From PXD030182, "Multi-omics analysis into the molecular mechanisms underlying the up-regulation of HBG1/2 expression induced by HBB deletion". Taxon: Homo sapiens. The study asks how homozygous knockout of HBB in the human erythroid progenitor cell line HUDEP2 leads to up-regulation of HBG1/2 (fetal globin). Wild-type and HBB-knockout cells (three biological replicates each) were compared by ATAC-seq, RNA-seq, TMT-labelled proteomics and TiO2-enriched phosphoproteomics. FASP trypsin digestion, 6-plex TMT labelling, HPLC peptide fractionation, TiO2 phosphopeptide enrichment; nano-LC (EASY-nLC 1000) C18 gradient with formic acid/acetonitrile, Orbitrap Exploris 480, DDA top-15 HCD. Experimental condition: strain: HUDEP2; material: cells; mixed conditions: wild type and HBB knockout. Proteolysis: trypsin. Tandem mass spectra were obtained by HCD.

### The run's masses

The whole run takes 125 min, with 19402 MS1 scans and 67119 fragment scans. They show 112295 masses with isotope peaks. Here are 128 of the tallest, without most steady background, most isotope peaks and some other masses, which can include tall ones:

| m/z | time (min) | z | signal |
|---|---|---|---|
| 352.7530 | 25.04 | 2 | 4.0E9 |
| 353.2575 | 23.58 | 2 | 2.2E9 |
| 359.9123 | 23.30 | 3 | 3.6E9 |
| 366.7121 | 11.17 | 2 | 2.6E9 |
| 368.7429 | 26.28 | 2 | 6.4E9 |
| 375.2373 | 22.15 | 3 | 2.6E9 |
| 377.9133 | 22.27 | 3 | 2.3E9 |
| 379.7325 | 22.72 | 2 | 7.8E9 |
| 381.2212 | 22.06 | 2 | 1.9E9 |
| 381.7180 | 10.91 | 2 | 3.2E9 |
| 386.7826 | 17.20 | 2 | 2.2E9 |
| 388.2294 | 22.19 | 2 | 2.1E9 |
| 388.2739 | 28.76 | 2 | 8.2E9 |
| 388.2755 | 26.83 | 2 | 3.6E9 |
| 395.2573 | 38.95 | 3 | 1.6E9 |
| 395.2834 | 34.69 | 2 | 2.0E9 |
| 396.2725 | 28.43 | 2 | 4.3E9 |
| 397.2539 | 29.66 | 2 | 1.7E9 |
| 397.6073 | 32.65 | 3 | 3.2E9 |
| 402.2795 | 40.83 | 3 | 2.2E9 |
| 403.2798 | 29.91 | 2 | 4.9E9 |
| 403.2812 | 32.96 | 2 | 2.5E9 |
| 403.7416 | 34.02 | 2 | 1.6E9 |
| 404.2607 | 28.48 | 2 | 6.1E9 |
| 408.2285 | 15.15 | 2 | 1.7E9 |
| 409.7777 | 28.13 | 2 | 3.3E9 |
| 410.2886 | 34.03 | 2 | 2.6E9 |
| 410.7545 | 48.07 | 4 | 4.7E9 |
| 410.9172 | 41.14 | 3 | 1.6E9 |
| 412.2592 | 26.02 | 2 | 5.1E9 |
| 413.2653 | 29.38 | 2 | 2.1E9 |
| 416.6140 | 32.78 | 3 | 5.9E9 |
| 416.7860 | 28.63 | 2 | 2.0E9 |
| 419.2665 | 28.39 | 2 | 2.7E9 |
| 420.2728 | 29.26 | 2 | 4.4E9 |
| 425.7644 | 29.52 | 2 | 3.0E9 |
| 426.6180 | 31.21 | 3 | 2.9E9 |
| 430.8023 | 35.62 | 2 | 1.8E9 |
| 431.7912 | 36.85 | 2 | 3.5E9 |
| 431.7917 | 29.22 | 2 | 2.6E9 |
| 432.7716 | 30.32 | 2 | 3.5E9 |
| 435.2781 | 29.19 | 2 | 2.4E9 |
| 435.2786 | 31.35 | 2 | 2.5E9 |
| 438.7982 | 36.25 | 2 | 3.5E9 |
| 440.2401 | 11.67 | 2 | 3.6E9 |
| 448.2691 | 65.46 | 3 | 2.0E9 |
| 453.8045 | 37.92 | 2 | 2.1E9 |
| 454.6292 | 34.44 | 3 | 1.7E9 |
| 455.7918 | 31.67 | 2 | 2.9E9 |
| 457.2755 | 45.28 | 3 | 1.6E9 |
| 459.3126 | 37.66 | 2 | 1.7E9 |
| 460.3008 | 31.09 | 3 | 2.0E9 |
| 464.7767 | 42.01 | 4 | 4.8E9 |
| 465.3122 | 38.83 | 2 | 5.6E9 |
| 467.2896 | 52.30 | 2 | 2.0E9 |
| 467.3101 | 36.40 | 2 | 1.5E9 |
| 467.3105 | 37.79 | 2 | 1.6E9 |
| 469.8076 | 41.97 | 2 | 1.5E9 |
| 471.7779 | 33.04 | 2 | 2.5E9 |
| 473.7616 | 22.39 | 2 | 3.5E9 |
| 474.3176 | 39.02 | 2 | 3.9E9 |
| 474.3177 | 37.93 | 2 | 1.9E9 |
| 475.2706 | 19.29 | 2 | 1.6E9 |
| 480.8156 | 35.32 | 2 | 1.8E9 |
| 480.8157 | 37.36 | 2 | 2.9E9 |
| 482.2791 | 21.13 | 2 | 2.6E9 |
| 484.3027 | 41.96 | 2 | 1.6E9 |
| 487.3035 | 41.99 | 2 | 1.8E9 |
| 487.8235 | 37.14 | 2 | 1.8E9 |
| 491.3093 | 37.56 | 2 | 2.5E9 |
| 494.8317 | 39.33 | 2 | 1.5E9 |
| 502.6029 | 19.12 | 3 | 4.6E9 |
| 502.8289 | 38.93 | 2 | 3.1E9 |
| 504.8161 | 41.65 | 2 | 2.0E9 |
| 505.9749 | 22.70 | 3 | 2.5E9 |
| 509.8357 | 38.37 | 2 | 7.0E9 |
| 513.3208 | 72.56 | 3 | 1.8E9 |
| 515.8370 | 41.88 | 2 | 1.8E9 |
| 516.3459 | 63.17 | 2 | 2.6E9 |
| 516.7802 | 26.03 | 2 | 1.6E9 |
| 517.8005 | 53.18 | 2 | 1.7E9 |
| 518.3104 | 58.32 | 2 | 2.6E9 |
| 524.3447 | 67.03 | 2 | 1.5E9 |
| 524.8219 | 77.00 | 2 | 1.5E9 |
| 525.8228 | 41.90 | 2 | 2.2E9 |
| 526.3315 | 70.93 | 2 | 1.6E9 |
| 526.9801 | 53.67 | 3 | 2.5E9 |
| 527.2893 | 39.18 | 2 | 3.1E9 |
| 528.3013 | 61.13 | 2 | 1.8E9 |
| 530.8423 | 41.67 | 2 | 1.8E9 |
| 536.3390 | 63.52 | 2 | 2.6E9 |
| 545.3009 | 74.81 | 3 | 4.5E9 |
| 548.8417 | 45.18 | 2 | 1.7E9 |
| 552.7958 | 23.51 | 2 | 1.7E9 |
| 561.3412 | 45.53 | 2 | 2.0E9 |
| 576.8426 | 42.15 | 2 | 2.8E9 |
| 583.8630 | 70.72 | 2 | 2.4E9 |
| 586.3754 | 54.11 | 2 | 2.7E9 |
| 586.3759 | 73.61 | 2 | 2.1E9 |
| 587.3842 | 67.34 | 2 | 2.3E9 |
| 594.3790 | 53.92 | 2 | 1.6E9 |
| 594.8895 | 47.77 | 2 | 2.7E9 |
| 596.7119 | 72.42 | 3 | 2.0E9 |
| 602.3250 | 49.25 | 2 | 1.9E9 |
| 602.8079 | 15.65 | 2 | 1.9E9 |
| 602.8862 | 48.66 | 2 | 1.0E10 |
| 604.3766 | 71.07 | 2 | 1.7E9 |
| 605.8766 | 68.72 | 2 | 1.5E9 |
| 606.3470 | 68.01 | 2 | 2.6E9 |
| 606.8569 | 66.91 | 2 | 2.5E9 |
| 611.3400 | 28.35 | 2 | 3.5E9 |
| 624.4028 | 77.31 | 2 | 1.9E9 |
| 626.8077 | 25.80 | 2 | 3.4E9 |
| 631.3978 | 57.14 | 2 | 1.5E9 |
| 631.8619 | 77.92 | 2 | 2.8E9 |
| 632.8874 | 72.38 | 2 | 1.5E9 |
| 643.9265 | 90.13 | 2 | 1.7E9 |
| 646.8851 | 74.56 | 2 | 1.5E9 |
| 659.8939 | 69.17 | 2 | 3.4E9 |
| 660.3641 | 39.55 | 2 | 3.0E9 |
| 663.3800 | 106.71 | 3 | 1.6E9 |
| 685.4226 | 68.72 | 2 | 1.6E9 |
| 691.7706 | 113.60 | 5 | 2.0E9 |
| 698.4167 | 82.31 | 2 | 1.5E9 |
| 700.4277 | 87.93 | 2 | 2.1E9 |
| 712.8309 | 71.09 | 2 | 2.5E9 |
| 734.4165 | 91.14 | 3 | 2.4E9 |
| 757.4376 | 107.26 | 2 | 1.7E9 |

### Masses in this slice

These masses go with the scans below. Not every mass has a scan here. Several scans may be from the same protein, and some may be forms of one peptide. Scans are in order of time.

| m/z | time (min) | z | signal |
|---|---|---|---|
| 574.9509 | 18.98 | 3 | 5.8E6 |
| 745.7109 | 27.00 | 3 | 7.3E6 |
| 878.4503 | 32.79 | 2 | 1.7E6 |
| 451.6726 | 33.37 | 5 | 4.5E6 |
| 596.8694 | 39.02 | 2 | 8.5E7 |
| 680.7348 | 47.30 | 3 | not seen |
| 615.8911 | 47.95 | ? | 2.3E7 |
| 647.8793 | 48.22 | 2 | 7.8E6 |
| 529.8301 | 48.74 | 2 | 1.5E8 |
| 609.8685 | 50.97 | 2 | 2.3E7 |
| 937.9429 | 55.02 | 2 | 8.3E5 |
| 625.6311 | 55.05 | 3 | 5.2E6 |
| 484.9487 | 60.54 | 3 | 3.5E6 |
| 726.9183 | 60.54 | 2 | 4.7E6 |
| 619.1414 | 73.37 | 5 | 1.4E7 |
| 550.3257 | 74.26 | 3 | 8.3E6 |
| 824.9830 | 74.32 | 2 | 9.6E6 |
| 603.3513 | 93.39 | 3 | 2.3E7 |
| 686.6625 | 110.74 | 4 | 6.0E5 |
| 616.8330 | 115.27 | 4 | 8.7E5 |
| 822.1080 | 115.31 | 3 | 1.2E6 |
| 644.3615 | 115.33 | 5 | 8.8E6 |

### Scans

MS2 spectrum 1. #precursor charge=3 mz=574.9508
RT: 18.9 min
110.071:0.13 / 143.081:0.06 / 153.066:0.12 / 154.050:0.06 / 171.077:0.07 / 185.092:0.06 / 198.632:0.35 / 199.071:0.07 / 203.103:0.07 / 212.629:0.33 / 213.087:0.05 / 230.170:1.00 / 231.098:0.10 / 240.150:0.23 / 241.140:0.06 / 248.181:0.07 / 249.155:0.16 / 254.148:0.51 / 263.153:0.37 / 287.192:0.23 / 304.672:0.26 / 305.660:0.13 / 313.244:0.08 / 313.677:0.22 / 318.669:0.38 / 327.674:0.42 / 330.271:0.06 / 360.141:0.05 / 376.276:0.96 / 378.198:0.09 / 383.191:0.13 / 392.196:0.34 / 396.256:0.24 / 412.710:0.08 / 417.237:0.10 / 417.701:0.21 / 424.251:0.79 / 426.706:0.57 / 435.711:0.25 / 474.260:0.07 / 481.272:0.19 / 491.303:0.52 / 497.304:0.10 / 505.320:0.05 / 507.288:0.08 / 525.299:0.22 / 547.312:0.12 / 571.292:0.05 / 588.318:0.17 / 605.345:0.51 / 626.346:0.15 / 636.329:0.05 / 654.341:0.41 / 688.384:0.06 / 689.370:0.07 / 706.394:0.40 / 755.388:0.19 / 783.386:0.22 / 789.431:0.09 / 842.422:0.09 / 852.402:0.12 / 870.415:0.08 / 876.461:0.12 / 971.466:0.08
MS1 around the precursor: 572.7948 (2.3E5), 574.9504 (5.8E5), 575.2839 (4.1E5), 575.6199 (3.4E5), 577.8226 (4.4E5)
Labelled peaks:
  110.07 H immonium
  203.10 int(TE-CO)
  212.63 b2^2+
  213.09 int(TE-H2O)
  230.17 tag ion
  231.10 int(TE)
  254.15 b3-H2O^2+
  263.15 b3^2+
  287.19 b1
  318.67 b4-H2O^2+
  327.67 b4^2+
  360.14 int(TEE)
  376.28 y1
  383.19 b5-H2O^2+
  392.20 b5^2+
  396.26 a2
  424.25 b2
  426.71 b6-H2O^2+
  435.71 b6^2+
  491.30 y2
  497.30 a3
  507.29 b3-H2O
  525.30 b3
  588.32 y3-NH3
  605.35 y3
  626.35 a4
  636.33 b4-H2O
  654.34 b4
  688.38 y4-H2O
  689.37 y4-NH3
  706.39 y4
  755.39 a5
  783.39 b5
  789.43 y5-CH4SO
  842.42 a6
  852.40 b6-H2O
  870.42 b6
  876.46 y6-CH4SO
Best hit: [TMT6plex]-GHTEESM[Oxidation]TNDK[TMT6plex], almost certain, 99%

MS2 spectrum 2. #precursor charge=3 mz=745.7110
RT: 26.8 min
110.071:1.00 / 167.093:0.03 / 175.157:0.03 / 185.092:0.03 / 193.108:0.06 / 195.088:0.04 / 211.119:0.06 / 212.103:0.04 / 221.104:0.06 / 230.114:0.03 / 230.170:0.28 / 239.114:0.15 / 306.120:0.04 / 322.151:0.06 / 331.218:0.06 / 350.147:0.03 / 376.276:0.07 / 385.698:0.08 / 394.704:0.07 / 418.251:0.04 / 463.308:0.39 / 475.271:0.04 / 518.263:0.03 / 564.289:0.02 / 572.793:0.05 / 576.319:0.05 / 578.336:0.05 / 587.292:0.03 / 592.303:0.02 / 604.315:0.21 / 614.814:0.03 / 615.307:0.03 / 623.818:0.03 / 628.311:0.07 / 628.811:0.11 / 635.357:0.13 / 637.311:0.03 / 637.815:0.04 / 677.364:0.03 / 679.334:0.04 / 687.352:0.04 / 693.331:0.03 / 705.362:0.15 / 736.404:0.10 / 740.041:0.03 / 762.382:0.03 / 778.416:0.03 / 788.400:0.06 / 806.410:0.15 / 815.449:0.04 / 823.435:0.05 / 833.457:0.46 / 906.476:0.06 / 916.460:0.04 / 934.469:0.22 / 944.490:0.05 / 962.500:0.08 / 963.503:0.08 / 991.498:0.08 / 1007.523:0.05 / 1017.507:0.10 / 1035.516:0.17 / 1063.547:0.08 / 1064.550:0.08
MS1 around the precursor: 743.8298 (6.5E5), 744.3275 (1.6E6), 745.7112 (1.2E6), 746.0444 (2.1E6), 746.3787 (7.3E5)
Labelled peaks:
  110.07 H immonium
  211.12 int(TH-CO)
  212.10 int(TQ-H2O)
  221.10 int(TH-H2O)
  230.11 int(TQ)
  230.17 tag ion
  239.11 int(TH)
  331.22 b1
  376.28 y1
  418.25 b2
  463.31 y2
  475.27 b3
  576.32 a4
  578.34 y3
  604.32 b4
  628.31 b10-H2O^2+
  628.81 b10-H2O^2+ isotope
  635.36 y4
  637.31 b10^2+
  637.82 b10^2+ isotope
  677.36 a5
  687.35 b5-H2O
  705.36 b5
  736.40 y5
  740.04 precursor-NH3^3+
  778.42 a6
  788.40 b6-H2O
  806.41 b6
  815.45 y6-H2O
  833.46 y6
  906.48 a7
  916.46 b7-H2O
  934.47 b7
  944.49 y7-H2O
  962.50 y7
  963.50 y7 isotope
  1007.52 a8
  1017.51 b8-H2O
  1035.52 b8
  1063.55 y8
  1064.55 y8 isotope
Best hit: [TMT6plex]-TSGETTQTHTEPTGDSK[TMT6plex], almost certain, 99%

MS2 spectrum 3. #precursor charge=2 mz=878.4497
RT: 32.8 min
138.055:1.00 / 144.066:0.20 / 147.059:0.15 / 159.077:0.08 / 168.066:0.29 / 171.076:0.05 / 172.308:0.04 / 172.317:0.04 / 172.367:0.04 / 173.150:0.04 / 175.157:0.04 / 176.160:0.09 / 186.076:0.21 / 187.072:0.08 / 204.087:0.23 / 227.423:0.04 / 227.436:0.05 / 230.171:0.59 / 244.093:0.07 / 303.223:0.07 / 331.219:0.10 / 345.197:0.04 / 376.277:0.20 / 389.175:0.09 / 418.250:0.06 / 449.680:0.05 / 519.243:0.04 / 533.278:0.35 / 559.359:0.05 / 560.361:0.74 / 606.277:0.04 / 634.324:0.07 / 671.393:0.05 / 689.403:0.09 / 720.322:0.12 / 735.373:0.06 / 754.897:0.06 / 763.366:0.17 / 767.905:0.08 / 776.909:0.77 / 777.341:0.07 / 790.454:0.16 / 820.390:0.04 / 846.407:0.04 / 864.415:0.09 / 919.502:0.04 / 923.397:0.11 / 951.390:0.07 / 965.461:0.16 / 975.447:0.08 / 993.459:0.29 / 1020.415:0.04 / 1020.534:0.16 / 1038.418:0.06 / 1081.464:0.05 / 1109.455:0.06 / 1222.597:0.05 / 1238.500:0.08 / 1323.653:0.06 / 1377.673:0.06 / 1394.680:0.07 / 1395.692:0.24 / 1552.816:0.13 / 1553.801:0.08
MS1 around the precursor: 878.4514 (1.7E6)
Labelled peaks:
  138.06 HexNAc fragment oxonium
  144.07 HexNAc fragment oxonium
  168.07 HexNAc-2H2O oxonium
  186.08 HexNAc-H2O oxonium
  204.09 HexNAc oxonium
  230.17 tag ion
  303.22 a1
  331.22 b1
  376.28 y1
  418.25 b2
  533.28 b3
  560.36 y3
  634.32 b4
  671.39 y4-H2O
  689.40 y4
  735.37 a5
  763.37 b5
  776.91 Y0^2+
  790.45 y5
  846.41 b6-H2O
  864.42 b6
  919.50 y6
  965.46 a7
  975.45 b7-H2O
  993.46 b7
  1020.53 y7
  1222.60 y9
  1552.82 Y0
Best hit: [TMT6plex]-TSDTETEPSK[TMT6plex] and O-linked sugar of composition HexNAc1 (+203.079 Da), position not fixed by the fragments, highly likely, 90%

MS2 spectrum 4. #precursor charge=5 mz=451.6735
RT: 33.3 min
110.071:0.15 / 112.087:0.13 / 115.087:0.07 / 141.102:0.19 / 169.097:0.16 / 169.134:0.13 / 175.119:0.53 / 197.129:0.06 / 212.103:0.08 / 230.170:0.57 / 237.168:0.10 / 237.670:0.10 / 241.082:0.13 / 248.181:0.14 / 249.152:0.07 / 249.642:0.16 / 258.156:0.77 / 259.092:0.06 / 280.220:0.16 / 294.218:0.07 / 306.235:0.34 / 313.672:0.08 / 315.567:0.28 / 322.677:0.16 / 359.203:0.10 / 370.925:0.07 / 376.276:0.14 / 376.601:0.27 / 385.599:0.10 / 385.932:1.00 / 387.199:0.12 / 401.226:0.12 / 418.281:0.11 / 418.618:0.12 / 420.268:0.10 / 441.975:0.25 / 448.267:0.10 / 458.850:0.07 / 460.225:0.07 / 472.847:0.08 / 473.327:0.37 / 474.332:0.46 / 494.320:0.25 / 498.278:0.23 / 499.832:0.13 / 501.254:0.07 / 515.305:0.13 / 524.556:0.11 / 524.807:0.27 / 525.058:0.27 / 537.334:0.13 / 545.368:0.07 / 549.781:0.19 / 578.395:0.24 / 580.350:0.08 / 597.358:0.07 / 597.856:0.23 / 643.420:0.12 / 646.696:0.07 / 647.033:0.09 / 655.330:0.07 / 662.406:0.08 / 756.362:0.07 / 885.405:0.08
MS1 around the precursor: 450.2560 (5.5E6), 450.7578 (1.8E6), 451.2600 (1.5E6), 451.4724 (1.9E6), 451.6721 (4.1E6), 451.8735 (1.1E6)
Labelled peaks:
  112.09 R-NH3 immonium
  169.13 int(PV-CO)
  175.12 y1
  197.13 int(PV)
  212.10 int(PN)
  230.17 tag ion
  241.08 int(EE-H2O)
  249.15 y4-H2O^2+
  249.64 y4-NH3^2+
  258.16 y4^2+
  259.09 int(EE)
  294.22 b1^2+
  313.67 y5-H2O^2+
  315.57 b2^3+
  322.68 y5^2+
  385.93 b4^3+
  387.20 y6^2+
  401.23 y3-NH3
  418.28 b5^3+
  418.62 b5^3+ isotope
  472.85 b2^2+
  494.32 b7^3+
  498.28 y4-NH3
  501.25 y8^2+
  515.31 y4
  537.33 b8^3+
  549.78 y9^2+
  578.40 b4^2+
  580.35 b9^3+
  655.33 y11^2+
  756.36 y6-NH3
  885.41 y7-NH3
Best hit: [TMT6plex]-K[TMT6plex]K[TMT6plex]PNPVEEEPSRR via the M+1 peak, almost certain, 99%

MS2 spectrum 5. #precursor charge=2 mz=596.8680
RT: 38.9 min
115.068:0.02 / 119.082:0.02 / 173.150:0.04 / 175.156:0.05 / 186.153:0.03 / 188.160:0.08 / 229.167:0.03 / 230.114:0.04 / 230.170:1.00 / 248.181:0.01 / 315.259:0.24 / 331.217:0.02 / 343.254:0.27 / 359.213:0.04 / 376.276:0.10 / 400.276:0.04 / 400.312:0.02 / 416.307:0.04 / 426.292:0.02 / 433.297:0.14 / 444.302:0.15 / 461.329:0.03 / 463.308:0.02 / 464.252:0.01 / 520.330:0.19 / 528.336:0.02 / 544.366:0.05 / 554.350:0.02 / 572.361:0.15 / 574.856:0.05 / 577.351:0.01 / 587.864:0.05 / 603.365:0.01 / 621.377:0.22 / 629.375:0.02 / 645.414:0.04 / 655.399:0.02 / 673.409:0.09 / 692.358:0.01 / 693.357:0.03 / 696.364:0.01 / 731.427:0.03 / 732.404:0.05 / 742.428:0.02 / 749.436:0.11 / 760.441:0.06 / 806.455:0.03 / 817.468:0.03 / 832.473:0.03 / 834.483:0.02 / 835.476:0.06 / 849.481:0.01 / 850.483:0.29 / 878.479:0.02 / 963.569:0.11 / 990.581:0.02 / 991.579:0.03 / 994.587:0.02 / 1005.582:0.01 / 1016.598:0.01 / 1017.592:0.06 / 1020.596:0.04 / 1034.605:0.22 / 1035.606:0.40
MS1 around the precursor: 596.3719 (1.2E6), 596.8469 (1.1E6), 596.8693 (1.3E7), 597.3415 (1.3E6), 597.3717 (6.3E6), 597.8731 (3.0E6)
Labelled peaks:
  230.11 int(TQ)
  230.17 tag ion
  315.26 a1
  343.25 b1
  376.28 y1
  416.31 a2
  426.29 b2-H2O
  433.30 y2
  444.30 b2
  520.33 y3
  544.37 a3
  554.35 b3-H2O
  572.36 b3
  587.86 precursor-H2O^2+
  603.37 y4-H2O
  621.38 y4
  645.41 a4
  655.40 b4-H2O
  673.41 b4
  731.43 y5-H2O
  732.40 y5-NH3
  742.43 b5-H2O
  749.44 y5
  760.44 b5
  817.47 b6
  832.47 y6-H2O
  850.48 y6
Best hit: [TMT6plex]-LTQTSGK[TMT6plex], almost certain, 99%

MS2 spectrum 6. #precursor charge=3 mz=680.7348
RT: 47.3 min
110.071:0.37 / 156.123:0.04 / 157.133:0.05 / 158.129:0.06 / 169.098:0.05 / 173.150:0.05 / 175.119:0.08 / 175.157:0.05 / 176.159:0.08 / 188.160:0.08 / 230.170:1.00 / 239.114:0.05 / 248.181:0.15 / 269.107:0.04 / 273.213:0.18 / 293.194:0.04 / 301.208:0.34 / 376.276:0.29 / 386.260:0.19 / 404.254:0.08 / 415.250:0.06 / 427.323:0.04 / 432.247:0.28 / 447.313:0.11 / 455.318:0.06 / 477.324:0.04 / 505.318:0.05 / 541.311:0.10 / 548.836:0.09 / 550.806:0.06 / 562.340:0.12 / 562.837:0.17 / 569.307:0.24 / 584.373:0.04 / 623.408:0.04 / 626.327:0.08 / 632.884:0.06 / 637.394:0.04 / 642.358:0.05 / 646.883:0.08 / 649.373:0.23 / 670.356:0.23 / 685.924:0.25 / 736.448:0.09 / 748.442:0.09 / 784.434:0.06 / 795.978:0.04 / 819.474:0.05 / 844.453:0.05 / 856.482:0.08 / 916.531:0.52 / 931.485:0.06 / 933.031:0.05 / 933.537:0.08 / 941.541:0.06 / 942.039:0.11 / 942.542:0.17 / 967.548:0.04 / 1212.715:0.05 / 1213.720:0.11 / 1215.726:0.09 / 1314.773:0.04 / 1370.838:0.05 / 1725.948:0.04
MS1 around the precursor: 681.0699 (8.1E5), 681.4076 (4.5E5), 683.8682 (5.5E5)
Labelled peaks:
  110.07 H immonium
  169.10 int(PA)
  230.17 tag ion
  239.11 int(HT)
  269.11 int(MH)
  273.21 a1
  301.21 b1
  376.28 y1
  404.25 a2
  427.32 int(PK[TMT6plex]-CO)
  432.25 b2
  455.32 int(PK[TMT6plex])
  505.32 y2
  541.31 a3
  562.34 y3
  562.84 b6^2+
  569.31 b3
  623.41 int(PK[TMT6plex]PA)
  637.39 y8^2+
  642.36 a4
  646.88 b8^2+
  649.37 y4
  670.36 b4
  685.92 y9^2+
  736.45 y10^2+
  748.44 y5
  795.98 y11-H2O^2+
  819.47 y6
  916.53 y7
  1370.84 y9
Best hit: [TMT6plex]-AMHTPK[TMT6plex]PAVSGEK[TMT6plex], almost certain, 99%

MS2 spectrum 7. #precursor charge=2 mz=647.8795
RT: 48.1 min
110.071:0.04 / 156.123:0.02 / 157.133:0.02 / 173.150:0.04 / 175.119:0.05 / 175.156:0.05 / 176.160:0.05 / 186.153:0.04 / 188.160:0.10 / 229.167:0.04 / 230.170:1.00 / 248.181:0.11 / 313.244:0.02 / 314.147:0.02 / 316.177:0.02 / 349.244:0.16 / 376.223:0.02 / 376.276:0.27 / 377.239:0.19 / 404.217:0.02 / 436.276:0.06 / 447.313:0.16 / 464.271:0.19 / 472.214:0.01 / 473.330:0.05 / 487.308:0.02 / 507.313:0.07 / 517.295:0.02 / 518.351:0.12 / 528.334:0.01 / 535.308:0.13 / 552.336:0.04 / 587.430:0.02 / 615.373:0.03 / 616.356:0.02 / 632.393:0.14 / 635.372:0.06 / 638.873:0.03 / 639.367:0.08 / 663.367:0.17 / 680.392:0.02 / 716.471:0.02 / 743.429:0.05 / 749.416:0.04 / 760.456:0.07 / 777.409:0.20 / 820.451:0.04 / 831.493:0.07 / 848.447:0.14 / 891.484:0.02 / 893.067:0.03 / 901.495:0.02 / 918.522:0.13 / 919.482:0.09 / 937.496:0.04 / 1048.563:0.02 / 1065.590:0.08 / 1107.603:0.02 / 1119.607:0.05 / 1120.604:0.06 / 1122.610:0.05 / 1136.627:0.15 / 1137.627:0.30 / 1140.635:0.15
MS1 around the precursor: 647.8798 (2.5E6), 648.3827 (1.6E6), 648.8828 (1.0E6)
Labelled peaks:
  230.17 tag ion
  314.15 int(AQN)
  349.24 a1
  376.28 y1
  377.24 b1
  436.28 a2
  447.31 y2
  464.27 b2
  507.31 a3
  517.30 b3-H2O
  518.35 y3
  535.31 b3
  615.37 y4-NH3
  632.39 y4
  635.37 a4
  638.87 precursor-H2O^2+
  639.37 precursor-NH3^2+
  663.37 b4
  743.43 y5-NH3
  749.42 a5
  760.46 y5
  777.41 b5
  820.45 a6
  831.49 y6
  848.45 b6
  891.48 a7
  901.50 y7-NH3
  918.52 y7
  919.48 b7
Best hit: [TMT6plex]-FSAQNAAK[TMT6plex], almost certain, 99%

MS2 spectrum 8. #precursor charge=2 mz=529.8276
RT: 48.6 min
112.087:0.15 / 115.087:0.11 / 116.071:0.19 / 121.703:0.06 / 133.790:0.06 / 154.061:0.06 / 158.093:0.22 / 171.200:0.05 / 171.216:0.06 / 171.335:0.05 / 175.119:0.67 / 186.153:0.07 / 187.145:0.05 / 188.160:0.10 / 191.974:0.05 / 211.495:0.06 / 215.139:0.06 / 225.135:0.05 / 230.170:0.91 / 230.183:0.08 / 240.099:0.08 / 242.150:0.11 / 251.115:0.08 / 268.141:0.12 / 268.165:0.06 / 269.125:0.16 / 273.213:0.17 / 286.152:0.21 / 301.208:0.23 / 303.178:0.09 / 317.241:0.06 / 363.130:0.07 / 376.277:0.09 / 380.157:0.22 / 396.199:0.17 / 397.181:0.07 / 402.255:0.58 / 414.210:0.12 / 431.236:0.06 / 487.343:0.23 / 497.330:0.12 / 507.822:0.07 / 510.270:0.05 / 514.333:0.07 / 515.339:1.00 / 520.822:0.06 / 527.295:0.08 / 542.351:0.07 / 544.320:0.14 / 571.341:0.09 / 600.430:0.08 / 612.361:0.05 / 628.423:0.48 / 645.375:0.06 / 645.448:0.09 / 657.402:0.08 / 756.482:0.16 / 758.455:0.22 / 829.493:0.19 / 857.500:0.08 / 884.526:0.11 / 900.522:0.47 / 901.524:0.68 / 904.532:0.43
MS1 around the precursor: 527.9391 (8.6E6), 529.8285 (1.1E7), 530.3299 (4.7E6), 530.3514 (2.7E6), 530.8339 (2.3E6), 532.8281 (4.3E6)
Labelled peaks:
  112.09 R-NH3 immonium
  158.09 y1-NH3
  175.12 y1
  187.15 int(TL-CO)
  215.14 int(TL)
  230.17 tag ion
  242.15 int(LQ)
  273.21 a1
  286.15 y2-NH3
  301.21 b1
  303.18 y2
  402.26 b2
  414.21 y3-NH3
  431.24 y3
  487.34 a3
  497.33 b3-H2O
  515.34 b3
  520.82 precursor-H2O^2+
  527.30 y4-NH3
  544.32 y4
  600.43 a4
  628.42 b4
  657.40 y5
  756.48 b5
  758.46 y6
Best hit: [TMT6plex]-ATLLQQR, highly likely, 90%

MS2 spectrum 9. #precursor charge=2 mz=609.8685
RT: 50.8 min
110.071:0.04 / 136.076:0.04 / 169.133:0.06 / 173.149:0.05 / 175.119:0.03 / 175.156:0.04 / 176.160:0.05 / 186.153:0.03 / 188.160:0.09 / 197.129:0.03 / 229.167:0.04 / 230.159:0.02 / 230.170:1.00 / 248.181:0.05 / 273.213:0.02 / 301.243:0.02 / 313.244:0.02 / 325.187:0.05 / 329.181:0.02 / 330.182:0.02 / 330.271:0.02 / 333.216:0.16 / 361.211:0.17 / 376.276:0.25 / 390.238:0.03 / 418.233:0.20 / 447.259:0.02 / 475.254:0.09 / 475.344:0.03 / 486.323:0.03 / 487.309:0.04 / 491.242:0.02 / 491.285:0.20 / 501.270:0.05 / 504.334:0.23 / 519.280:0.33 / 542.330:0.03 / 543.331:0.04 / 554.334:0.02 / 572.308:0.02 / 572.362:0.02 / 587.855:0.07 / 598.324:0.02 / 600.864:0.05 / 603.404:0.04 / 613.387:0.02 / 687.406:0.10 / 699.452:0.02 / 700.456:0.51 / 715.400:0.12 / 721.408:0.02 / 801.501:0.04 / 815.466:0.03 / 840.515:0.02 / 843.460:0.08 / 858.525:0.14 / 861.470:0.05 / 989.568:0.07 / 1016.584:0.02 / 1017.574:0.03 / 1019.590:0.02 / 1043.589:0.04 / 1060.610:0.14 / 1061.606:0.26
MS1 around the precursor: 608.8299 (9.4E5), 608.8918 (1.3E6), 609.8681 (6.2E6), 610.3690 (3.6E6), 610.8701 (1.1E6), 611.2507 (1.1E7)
Labelled peaks:
  169.13 int(PV-CO)
  197.13 int(PV)
  230.17 tag ion
  325.19 int(PVQ)
  333.22 a1
  361.21 b1
  376.28 y1
  390.24 a2
  418.23 b2
  486.32 y2-H2O
  487.31 y2-NH3
  491.29 a3
  501.27 b3-H2O
  504.33 y2
  519.28 b3
  598.32 b4-H2O
  600.86 precursor-H2O^2+
  603.40 y3
  687.41 a5
  700.46 y4
  715.40 b5
  801.50 y5
  815.47 a6
  840.52 y6-H2O
  843.46 b6
  858.53 y6
Best hit: [TMT6plex]-MGTPVQK[TMT6plex], almost certain, 99%

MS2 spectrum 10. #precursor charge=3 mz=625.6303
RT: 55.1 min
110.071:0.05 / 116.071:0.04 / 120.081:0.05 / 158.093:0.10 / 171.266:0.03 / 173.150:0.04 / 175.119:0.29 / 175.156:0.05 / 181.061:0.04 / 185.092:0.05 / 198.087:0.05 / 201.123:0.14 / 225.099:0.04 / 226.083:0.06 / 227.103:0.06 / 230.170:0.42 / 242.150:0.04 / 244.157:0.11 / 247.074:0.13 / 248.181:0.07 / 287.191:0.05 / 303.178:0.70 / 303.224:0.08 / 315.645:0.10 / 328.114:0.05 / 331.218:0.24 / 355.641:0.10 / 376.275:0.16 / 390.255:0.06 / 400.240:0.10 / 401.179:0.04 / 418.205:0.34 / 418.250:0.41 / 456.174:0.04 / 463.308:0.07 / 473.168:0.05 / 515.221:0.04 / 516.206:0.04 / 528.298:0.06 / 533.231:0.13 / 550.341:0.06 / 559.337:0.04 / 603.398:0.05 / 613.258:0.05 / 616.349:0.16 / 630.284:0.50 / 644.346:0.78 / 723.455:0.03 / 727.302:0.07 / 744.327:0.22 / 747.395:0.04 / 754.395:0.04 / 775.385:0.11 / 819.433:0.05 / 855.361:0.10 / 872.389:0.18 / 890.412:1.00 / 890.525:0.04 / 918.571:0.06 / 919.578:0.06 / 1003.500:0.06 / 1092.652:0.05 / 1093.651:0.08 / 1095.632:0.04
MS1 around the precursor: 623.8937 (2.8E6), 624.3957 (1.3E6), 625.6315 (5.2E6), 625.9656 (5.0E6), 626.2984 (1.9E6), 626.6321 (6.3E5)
Labelled peaks:
  158.09 y1-NH3
  175.12 y1
  185.09 int(SP)
  227.10 int(PE)
  230.17 tag ion
  242.15 int(IQ)
  247.07 int(MD)
  303.18 y3
  303.22 a1
  315.65 y6^2+
  328.11 int(PDD)
  331.22 b1
  390.26 a2
  400.24 b2-H2O
  401.18 y4-NH3
  418.21 y4
  418.25 b2
  456.17 int(PDDGA)
  473.17 int(PEMD)
  515.22 y5-H2O
  516.21 y5-NH3
  533.23 y5
  613.26 y6-NH3
  616.35 a4
  630.28 y6
  644.35 b4
  727.30 y7-NH3
  744.33 y7
  747.40 a5
  775.39 b5
  855.36 y8-NH3
  872.39 y8
  890.41 b6
  1003.50 b7
Best hit: [TMT6plex]-TSPEMDIQNPDDGAR, almost certain, 99%

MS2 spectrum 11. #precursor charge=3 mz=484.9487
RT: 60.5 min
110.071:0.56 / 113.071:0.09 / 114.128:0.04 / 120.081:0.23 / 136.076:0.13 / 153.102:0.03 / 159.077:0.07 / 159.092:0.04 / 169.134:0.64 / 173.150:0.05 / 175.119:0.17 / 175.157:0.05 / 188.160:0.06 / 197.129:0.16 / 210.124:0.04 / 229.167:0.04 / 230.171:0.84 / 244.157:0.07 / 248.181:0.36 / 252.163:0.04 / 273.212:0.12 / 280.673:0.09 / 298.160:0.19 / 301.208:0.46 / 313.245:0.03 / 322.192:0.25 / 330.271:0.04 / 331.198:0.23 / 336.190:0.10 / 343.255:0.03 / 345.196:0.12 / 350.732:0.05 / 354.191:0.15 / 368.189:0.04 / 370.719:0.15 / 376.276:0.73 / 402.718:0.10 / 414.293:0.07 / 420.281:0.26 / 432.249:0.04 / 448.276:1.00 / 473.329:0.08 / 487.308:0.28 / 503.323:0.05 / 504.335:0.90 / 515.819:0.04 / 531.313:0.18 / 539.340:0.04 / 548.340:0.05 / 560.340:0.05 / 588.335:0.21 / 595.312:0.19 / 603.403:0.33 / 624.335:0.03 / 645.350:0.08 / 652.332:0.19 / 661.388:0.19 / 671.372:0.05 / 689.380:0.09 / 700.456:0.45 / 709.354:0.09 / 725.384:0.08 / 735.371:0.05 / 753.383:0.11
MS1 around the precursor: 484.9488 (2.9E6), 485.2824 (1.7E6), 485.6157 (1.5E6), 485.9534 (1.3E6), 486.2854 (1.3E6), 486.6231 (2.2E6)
Compared with scan 9, the neutral mass is about 234.10 Da heavier. Shared peaks include scan 9's y1, y2, y3 and y4. Moved by the same mass: that scan's b1 to 595.31 (b3 here), b2 to 652.33 (b4 here), b3 to 753.38 (b5 here).
Labelled peaks:
  120.08 F immonium
  159.08 int(GT)
  169.13 int(PV-CO)
  197.13 int(PV)
  230.17 tag ion
  244.16 y2-NH3^2+
  273.21 a1
  301.21 b1
  350.73 y4^2+
  376.28 y1
  420.28 a2
  448.28 b2
  487.31 y2-NH3
  504.34 y2
  531.31 b3-CH4SO
  588.34 b4-CH4SO
  595.31 b3
  603.40 y3
  624.34 a4
  652.33 b4
  689.38 b5-CH4SO
  700.46 y4
  725.38 a5
  735.37 b5-H2O
  753.38 b5
Best hit: [TMT6plex]-AFM[Oxidation]GTPVQK[TMT6plex], almost certain, 99%

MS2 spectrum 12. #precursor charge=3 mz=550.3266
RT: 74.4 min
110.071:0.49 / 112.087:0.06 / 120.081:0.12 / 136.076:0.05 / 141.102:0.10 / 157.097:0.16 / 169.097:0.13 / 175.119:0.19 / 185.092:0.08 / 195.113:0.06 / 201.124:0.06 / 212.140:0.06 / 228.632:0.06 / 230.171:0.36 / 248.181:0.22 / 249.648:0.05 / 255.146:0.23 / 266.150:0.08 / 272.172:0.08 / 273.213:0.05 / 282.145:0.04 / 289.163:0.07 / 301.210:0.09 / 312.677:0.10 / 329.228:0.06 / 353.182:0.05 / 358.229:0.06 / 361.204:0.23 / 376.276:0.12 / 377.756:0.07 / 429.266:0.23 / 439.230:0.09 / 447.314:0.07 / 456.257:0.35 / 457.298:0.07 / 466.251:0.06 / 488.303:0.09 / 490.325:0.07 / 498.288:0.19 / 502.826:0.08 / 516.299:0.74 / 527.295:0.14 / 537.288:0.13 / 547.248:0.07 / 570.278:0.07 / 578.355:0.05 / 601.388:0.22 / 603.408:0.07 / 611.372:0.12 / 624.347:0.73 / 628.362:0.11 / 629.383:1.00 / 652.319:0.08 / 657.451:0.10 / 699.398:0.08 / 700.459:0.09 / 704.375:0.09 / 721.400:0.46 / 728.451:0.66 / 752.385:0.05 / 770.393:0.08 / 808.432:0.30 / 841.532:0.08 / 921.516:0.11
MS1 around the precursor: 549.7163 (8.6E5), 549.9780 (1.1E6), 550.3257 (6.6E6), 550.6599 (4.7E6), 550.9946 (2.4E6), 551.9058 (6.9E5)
Labelled peaks:
  112.09 R-NH3 immonium
  141.10 int(PA-CO)
  157.10 int(SP-CO)
  169.10 int(PA)
  175.12 y1
  185.09 int(SP)
  195.11 int(PP)
  201.12 int(SL)
  228.63 y4^2+
  230.17 tag ion
  255.15 y2-NH3
  266.15 int(PPA)
  272.17 y2
  273.21 a1
  282.15 int(SPP)
  301.21 b1
  312.68 y6^2+
  353.18 int(SPPA)
  361.20 y7^2+
  429.27 b2
  439.23 y4-NH3
  456.26 y4
  488.30 a3
  498.29 b3-H2O
  516.30 b3
  527.30 y5
  601.39 a4
  611.37 b4-H2O
  624.35 y6
  629.38 b4
  700.46 a5
  704.38 y7-NH3
  721.40 y7
  728.45 b5
  808.43 y8
  841.53 b6
  921.52 y9
Best hit: [TMT6plex]-AQSLVISPPAPSPR, almost certain, 99%

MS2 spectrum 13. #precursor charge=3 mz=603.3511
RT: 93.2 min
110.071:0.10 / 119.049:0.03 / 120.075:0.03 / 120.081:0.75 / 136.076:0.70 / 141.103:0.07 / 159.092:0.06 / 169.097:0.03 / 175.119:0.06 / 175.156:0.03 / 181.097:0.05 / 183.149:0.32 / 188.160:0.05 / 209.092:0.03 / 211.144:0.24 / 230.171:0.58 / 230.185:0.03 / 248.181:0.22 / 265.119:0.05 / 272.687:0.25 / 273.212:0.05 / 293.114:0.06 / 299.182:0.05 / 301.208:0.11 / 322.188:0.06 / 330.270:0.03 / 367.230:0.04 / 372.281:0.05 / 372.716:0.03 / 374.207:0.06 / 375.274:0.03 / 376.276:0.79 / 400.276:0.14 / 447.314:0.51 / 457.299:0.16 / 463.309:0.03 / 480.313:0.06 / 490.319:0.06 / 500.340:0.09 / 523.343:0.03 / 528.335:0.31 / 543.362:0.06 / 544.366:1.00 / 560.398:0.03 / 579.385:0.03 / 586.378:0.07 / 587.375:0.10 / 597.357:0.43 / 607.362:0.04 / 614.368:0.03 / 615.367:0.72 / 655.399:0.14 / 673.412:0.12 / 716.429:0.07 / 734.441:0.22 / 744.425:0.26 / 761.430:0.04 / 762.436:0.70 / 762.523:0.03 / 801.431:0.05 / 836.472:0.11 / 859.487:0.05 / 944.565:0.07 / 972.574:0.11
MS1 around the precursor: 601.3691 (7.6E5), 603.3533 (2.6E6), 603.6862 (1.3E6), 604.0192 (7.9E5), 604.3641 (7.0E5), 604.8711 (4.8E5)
Labelled peaks:
  120.08 F immonium
  136.08 Y immonium
  141.10 int(PA-CO)
  169.10 int(PA)
  183.15 int(PL-CO)
  211.14 int(PL)
  230.17 tag ion
  265.12 int(YE-CO)
  272.69 y3^2+
  273.21 a1
  293.11 int(YE)
  301.21 b1
  372.28 a2
  374.21 int(PLY)
  376.28 y1
  400.28 b2
  447.31 y2
  457.30 b3
  500.34 a4
  528.34 b4
  544.37 y3
  587.38 a5
  615.37 b5
  655.40 y4-H2O
  673.41 y4
  734.44 a6
  744.43 b6-H2O
  762.44 b6
  836.47 y5
  859.49 b7
  972.57 b8
Best hit: [TMT6plex]-AVGASFPLYEPAK[TMT6plex], almost certain, 99%

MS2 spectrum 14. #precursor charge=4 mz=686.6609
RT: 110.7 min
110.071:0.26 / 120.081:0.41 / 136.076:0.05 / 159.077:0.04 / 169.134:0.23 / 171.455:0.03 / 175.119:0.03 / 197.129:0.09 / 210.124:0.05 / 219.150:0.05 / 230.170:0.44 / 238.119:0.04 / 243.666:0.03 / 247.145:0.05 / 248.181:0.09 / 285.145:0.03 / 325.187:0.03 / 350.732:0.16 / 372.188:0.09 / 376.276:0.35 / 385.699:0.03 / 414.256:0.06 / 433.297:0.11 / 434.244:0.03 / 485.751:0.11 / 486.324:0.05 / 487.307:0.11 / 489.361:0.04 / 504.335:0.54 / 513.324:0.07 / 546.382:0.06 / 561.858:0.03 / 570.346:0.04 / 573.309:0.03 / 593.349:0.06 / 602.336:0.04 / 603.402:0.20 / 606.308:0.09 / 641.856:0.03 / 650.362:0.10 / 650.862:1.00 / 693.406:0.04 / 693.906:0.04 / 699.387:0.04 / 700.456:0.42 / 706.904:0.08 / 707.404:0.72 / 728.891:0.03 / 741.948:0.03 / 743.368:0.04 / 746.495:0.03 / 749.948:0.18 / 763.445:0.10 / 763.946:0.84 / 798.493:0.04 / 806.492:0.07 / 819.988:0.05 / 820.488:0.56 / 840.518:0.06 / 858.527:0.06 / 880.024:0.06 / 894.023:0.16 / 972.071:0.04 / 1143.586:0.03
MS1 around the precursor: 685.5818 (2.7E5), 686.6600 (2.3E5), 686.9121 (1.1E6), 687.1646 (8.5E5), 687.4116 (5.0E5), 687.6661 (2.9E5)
Labelled peaks:
  120.08 F immonium
  159.08 int(GT)
  169.13 int(PV-CO)
  197.13 int(PV)
  219.15 int(FV-CO)
  230.17 tag ion
  247.15 int(FV)
  325.19 int(PVQ)
  350.73 y4^2+
  376.28 y1
  414.26 b2
  486.32 y2-H2O
  487.31 y2-NH3
  504.34 y2
  513.32 b3
  570.35 b4
  593.35 b7^2+
  602.34 int(EK[TMT6plex]D)
  603.40 y3
  641.86 b8-H2O^2+
  650.86 b8^2+
  699.39 b5
  700.46 y4
  707.40 b9^2+
  763.95 b10^2+
  820.49 b11^2+
  840.52 y6-H2O
  858.53 y6
  894.02 b12^2+
  972.07 b14^2+
Best hit: [TMT6plex]-PSVGEEK[TMT6plex]DIIIFVGTPVQK[TMT6plex], almost certain, 99%

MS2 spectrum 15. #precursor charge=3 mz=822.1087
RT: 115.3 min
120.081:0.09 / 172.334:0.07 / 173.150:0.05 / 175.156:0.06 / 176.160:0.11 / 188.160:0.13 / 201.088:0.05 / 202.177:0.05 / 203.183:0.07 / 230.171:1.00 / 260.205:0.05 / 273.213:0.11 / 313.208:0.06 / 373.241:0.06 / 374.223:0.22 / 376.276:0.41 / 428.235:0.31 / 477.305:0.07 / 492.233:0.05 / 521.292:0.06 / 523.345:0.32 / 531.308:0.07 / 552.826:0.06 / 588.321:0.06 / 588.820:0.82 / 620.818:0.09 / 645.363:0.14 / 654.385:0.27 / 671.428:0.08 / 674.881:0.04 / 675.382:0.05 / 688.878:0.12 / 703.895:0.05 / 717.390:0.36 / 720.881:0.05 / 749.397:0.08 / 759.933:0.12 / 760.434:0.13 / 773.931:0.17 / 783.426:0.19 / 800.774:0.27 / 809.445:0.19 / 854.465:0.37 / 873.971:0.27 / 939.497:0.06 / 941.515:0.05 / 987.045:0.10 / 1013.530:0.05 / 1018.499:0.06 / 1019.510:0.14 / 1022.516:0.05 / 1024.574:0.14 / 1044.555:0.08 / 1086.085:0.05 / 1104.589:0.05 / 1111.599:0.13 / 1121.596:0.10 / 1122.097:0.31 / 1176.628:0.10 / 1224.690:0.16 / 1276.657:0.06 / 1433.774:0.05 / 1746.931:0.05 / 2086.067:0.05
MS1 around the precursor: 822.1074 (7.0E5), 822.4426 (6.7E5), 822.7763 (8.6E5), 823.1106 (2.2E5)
Labelled peaks:
  120.08 F immonium
  230.17 tag ion
  376.28 y1
  428.24 b2-CH4SO
  492.23 b2
  523.35 y2
  620.82 b6^2+
  654.39 y3
  720.88 b8^2+
  783.43 y4
  800.77 precursor-CH4SO^3+
  854.47 y5
  987.05 y13^2+
  1024.57 y7
  1044.56 y14^2+
  1111.60 y8
  1176.63 b6-CH4SO
  1224.69 y9
  1433.77 b9-CH4SO
  1746.93 b12-CH4SO
Best hit: [TMT6plex]-M[Oxidation]DFK[TMT6plex]EDLSGIAEMFK[TMT6plex], almost certain, 99%

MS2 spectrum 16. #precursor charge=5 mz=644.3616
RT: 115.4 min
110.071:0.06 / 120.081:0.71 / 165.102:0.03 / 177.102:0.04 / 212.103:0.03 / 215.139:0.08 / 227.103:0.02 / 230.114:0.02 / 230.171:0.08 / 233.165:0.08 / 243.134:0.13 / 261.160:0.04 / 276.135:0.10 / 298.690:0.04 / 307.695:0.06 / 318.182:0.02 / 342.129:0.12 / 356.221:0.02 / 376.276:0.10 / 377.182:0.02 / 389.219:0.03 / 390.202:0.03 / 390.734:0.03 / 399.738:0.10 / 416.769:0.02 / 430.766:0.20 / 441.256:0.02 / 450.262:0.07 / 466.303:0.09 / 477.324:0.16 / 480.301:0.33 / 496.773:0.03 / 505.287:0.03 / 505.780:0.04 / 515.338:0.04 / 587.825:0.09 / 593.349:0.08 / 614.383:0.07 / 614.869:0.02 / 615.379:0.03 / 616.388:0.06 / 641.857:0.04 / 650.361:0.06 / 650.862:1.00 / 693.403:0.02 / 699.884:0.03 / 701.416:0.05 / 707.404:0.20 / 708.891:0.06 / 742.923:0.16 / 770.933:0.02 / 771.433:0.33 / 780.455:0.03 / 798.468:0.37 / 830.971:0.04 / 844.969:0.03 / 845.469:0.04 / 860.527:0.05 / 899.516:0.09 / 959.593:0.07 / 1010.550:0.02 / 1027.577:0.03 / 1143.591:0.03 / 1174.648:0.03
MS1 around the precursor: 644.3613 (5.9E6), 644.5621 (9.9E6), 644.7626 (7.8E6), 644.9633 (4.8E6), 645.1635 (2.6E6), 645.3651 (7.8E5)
Labelled peaks:
  110.07 H immonium
  120.08 F immonium
  212.10 int(QT-H2O)
  215.14 int(IE-CO)
  227.10 int(PE)
  230.11 int(QT)
  230.17 tag ion
  233.17 int(FI-CO)
  243.13 int(IE)
  261.16 int(FI)
  276.14 int(FQ)
  298.69 y3-H2O^2+
  307.70 y3^2+
  318.18 int(GFI)
  342.13 int(PED)
  356.22 int(IEL)
  376.28 y1
  377.18 int(FQT)
  389.22 int(LFQ)
  390.20 int(FIE)
  390.73 y5-H2O^2+
  399.74 y5^2+
  430.77 b4^2+
  441.26 y6-H2O^2+
  450.26 y6^2+
  477.32 y2
  480.30 b5^2+
  505.29 y7-H2O^2+
  505.78 y7-NH3^2+
  587.83 y8^2+
  593.35 b7^2+
  614.38 y3
  641.86 b8-H2O^2+
  650.86 b8^2+
  699.88 y10-H2O^2+
  701.42 y4
  707.40 b9^2+
  708.89 y10^2+
  742.92 b10^2+
  771.43 b11^2+
  780.46 y5-H2O
  798.47 y5
  844.97 b12^2+
  845.47 b12^2+ isotope
  860.53 b4
  899.52 y6
  959.59 b5
  1010.55 y7-NH3
  1027.58 y7
  1174.65 y8
Best hit: [TMT6plex]-GK[TMT6plex]SEVPEDLAGFIELFQTPSHTK[TMT6plex], almost certain, 99%

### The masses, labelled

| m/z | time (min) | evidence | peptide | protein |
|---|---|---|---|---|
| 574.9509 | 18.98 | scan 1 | [TMT6plex]-GHTEESM[Oxidation]TNDK[TMT6plex] | MKI67 |
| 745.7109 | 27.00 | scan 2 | [TMT6plex]-TSGETTQTHTEPTGDSK[TMT6plex] | MKI67 |
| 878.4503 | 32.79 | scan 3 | [TMT6plex]-TSDTETEPSK[TMT6plex] + O-linked sugar of composition HexNAc1 (+203.079 Da) (site open) | MKI67 |
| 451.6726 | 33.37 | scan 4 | [TMT6plex]-K[TMT6plex]K[TMT6plex]PNPVEEEPSRR via the M+1 peak | MKI67 |
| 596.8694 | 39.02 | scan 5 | [TMT6plex]-LTQTSGK[TMT6plex] | MKI67 |
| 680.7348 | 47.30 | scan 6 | [TMT6plex]-AMHTPK[TMT6plex]PAVSGEK[TMT6plex] | MKI67 |
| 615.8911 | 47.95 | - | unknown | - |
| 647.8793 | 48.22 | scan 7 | [TMT6plex]-FSAQNAAK[TMT6plex] | MKI67 |
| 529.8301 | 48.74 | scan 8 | [TMT6plex]-ATLLQQR | MKI67 |
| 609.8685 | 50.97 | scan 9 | [TMT6plex]-MGTPVQK[TMT6plex] | MKI67 |
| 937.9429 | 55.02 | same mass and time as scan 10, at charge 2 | [TMT6plex]-TSPEMDIQNPDDGAR | MKI67 |
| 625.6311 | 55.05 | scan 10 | [TMT6plex]-TSPEMDIQNPDDGAR | MKI67 |
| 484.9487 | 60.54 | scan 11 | [TMT6plex]-AFM[Oxidation]GTPVQK[TMT6plex] | MKI67 |
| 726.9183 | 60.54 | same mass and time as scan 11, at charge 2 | [TMT6plex]-AFM[Oxidation]GTPVQK[TMT6plex] | MKI67 |
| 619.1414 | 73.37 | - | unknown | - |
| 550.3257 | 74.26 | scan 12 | [TMT6plex]-AQSLVISPPAPSPR | MKI67 |
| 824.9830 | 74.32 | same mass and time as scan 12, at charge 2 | [TMT6plex]-AQSLVISPPAPSPR | MKI67 |
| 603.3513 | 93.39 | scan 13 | [TMT6plex]-AVGASFPLYEPAK[TMT6plex] | MKI67 |
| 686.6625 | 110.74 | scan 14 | [TMT6plex]-PSVGEEK[TMT6plex]DIIIFVGTPVQK[TMT6plex] | MKI67 |
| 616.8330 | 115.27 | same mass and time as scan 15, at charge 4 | [TMT6plex]-M[Oxidation]DFK[TMT6plex]EDLSGIAEMFK[TMT6plex] | MKI67 |
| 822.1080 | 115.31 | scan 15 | [TMT6plex]-M[Oxidation]DFK[TMT6plex]EDLSGIAEMFK[TMT6plex] | MKI67 |
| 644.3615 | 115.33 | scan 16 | [TMT6plex]-GK[TMT6plex]SEVPEDLAGFIELFQTPSHTK[TMT6plex] | MKI67 |

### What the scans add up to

- Scans 1, 2, 3, 4, 5, 6, 7, 8, 9, 10, 11, 12, 13, 14, 15 and 16: 16 peptides of Proliferation marker protein Ki-67 (MKI67, P46013). These scans cover residues 332-344, 573-586, 746-760, 811-818, 858-867, 911-917, 1189-1197, 1301-1319, 1537-1549, 1599-1609, 1702-1724, 2018-2024, 2504-2520, 2652-2664 and 3127-3141 of its 3256 residues.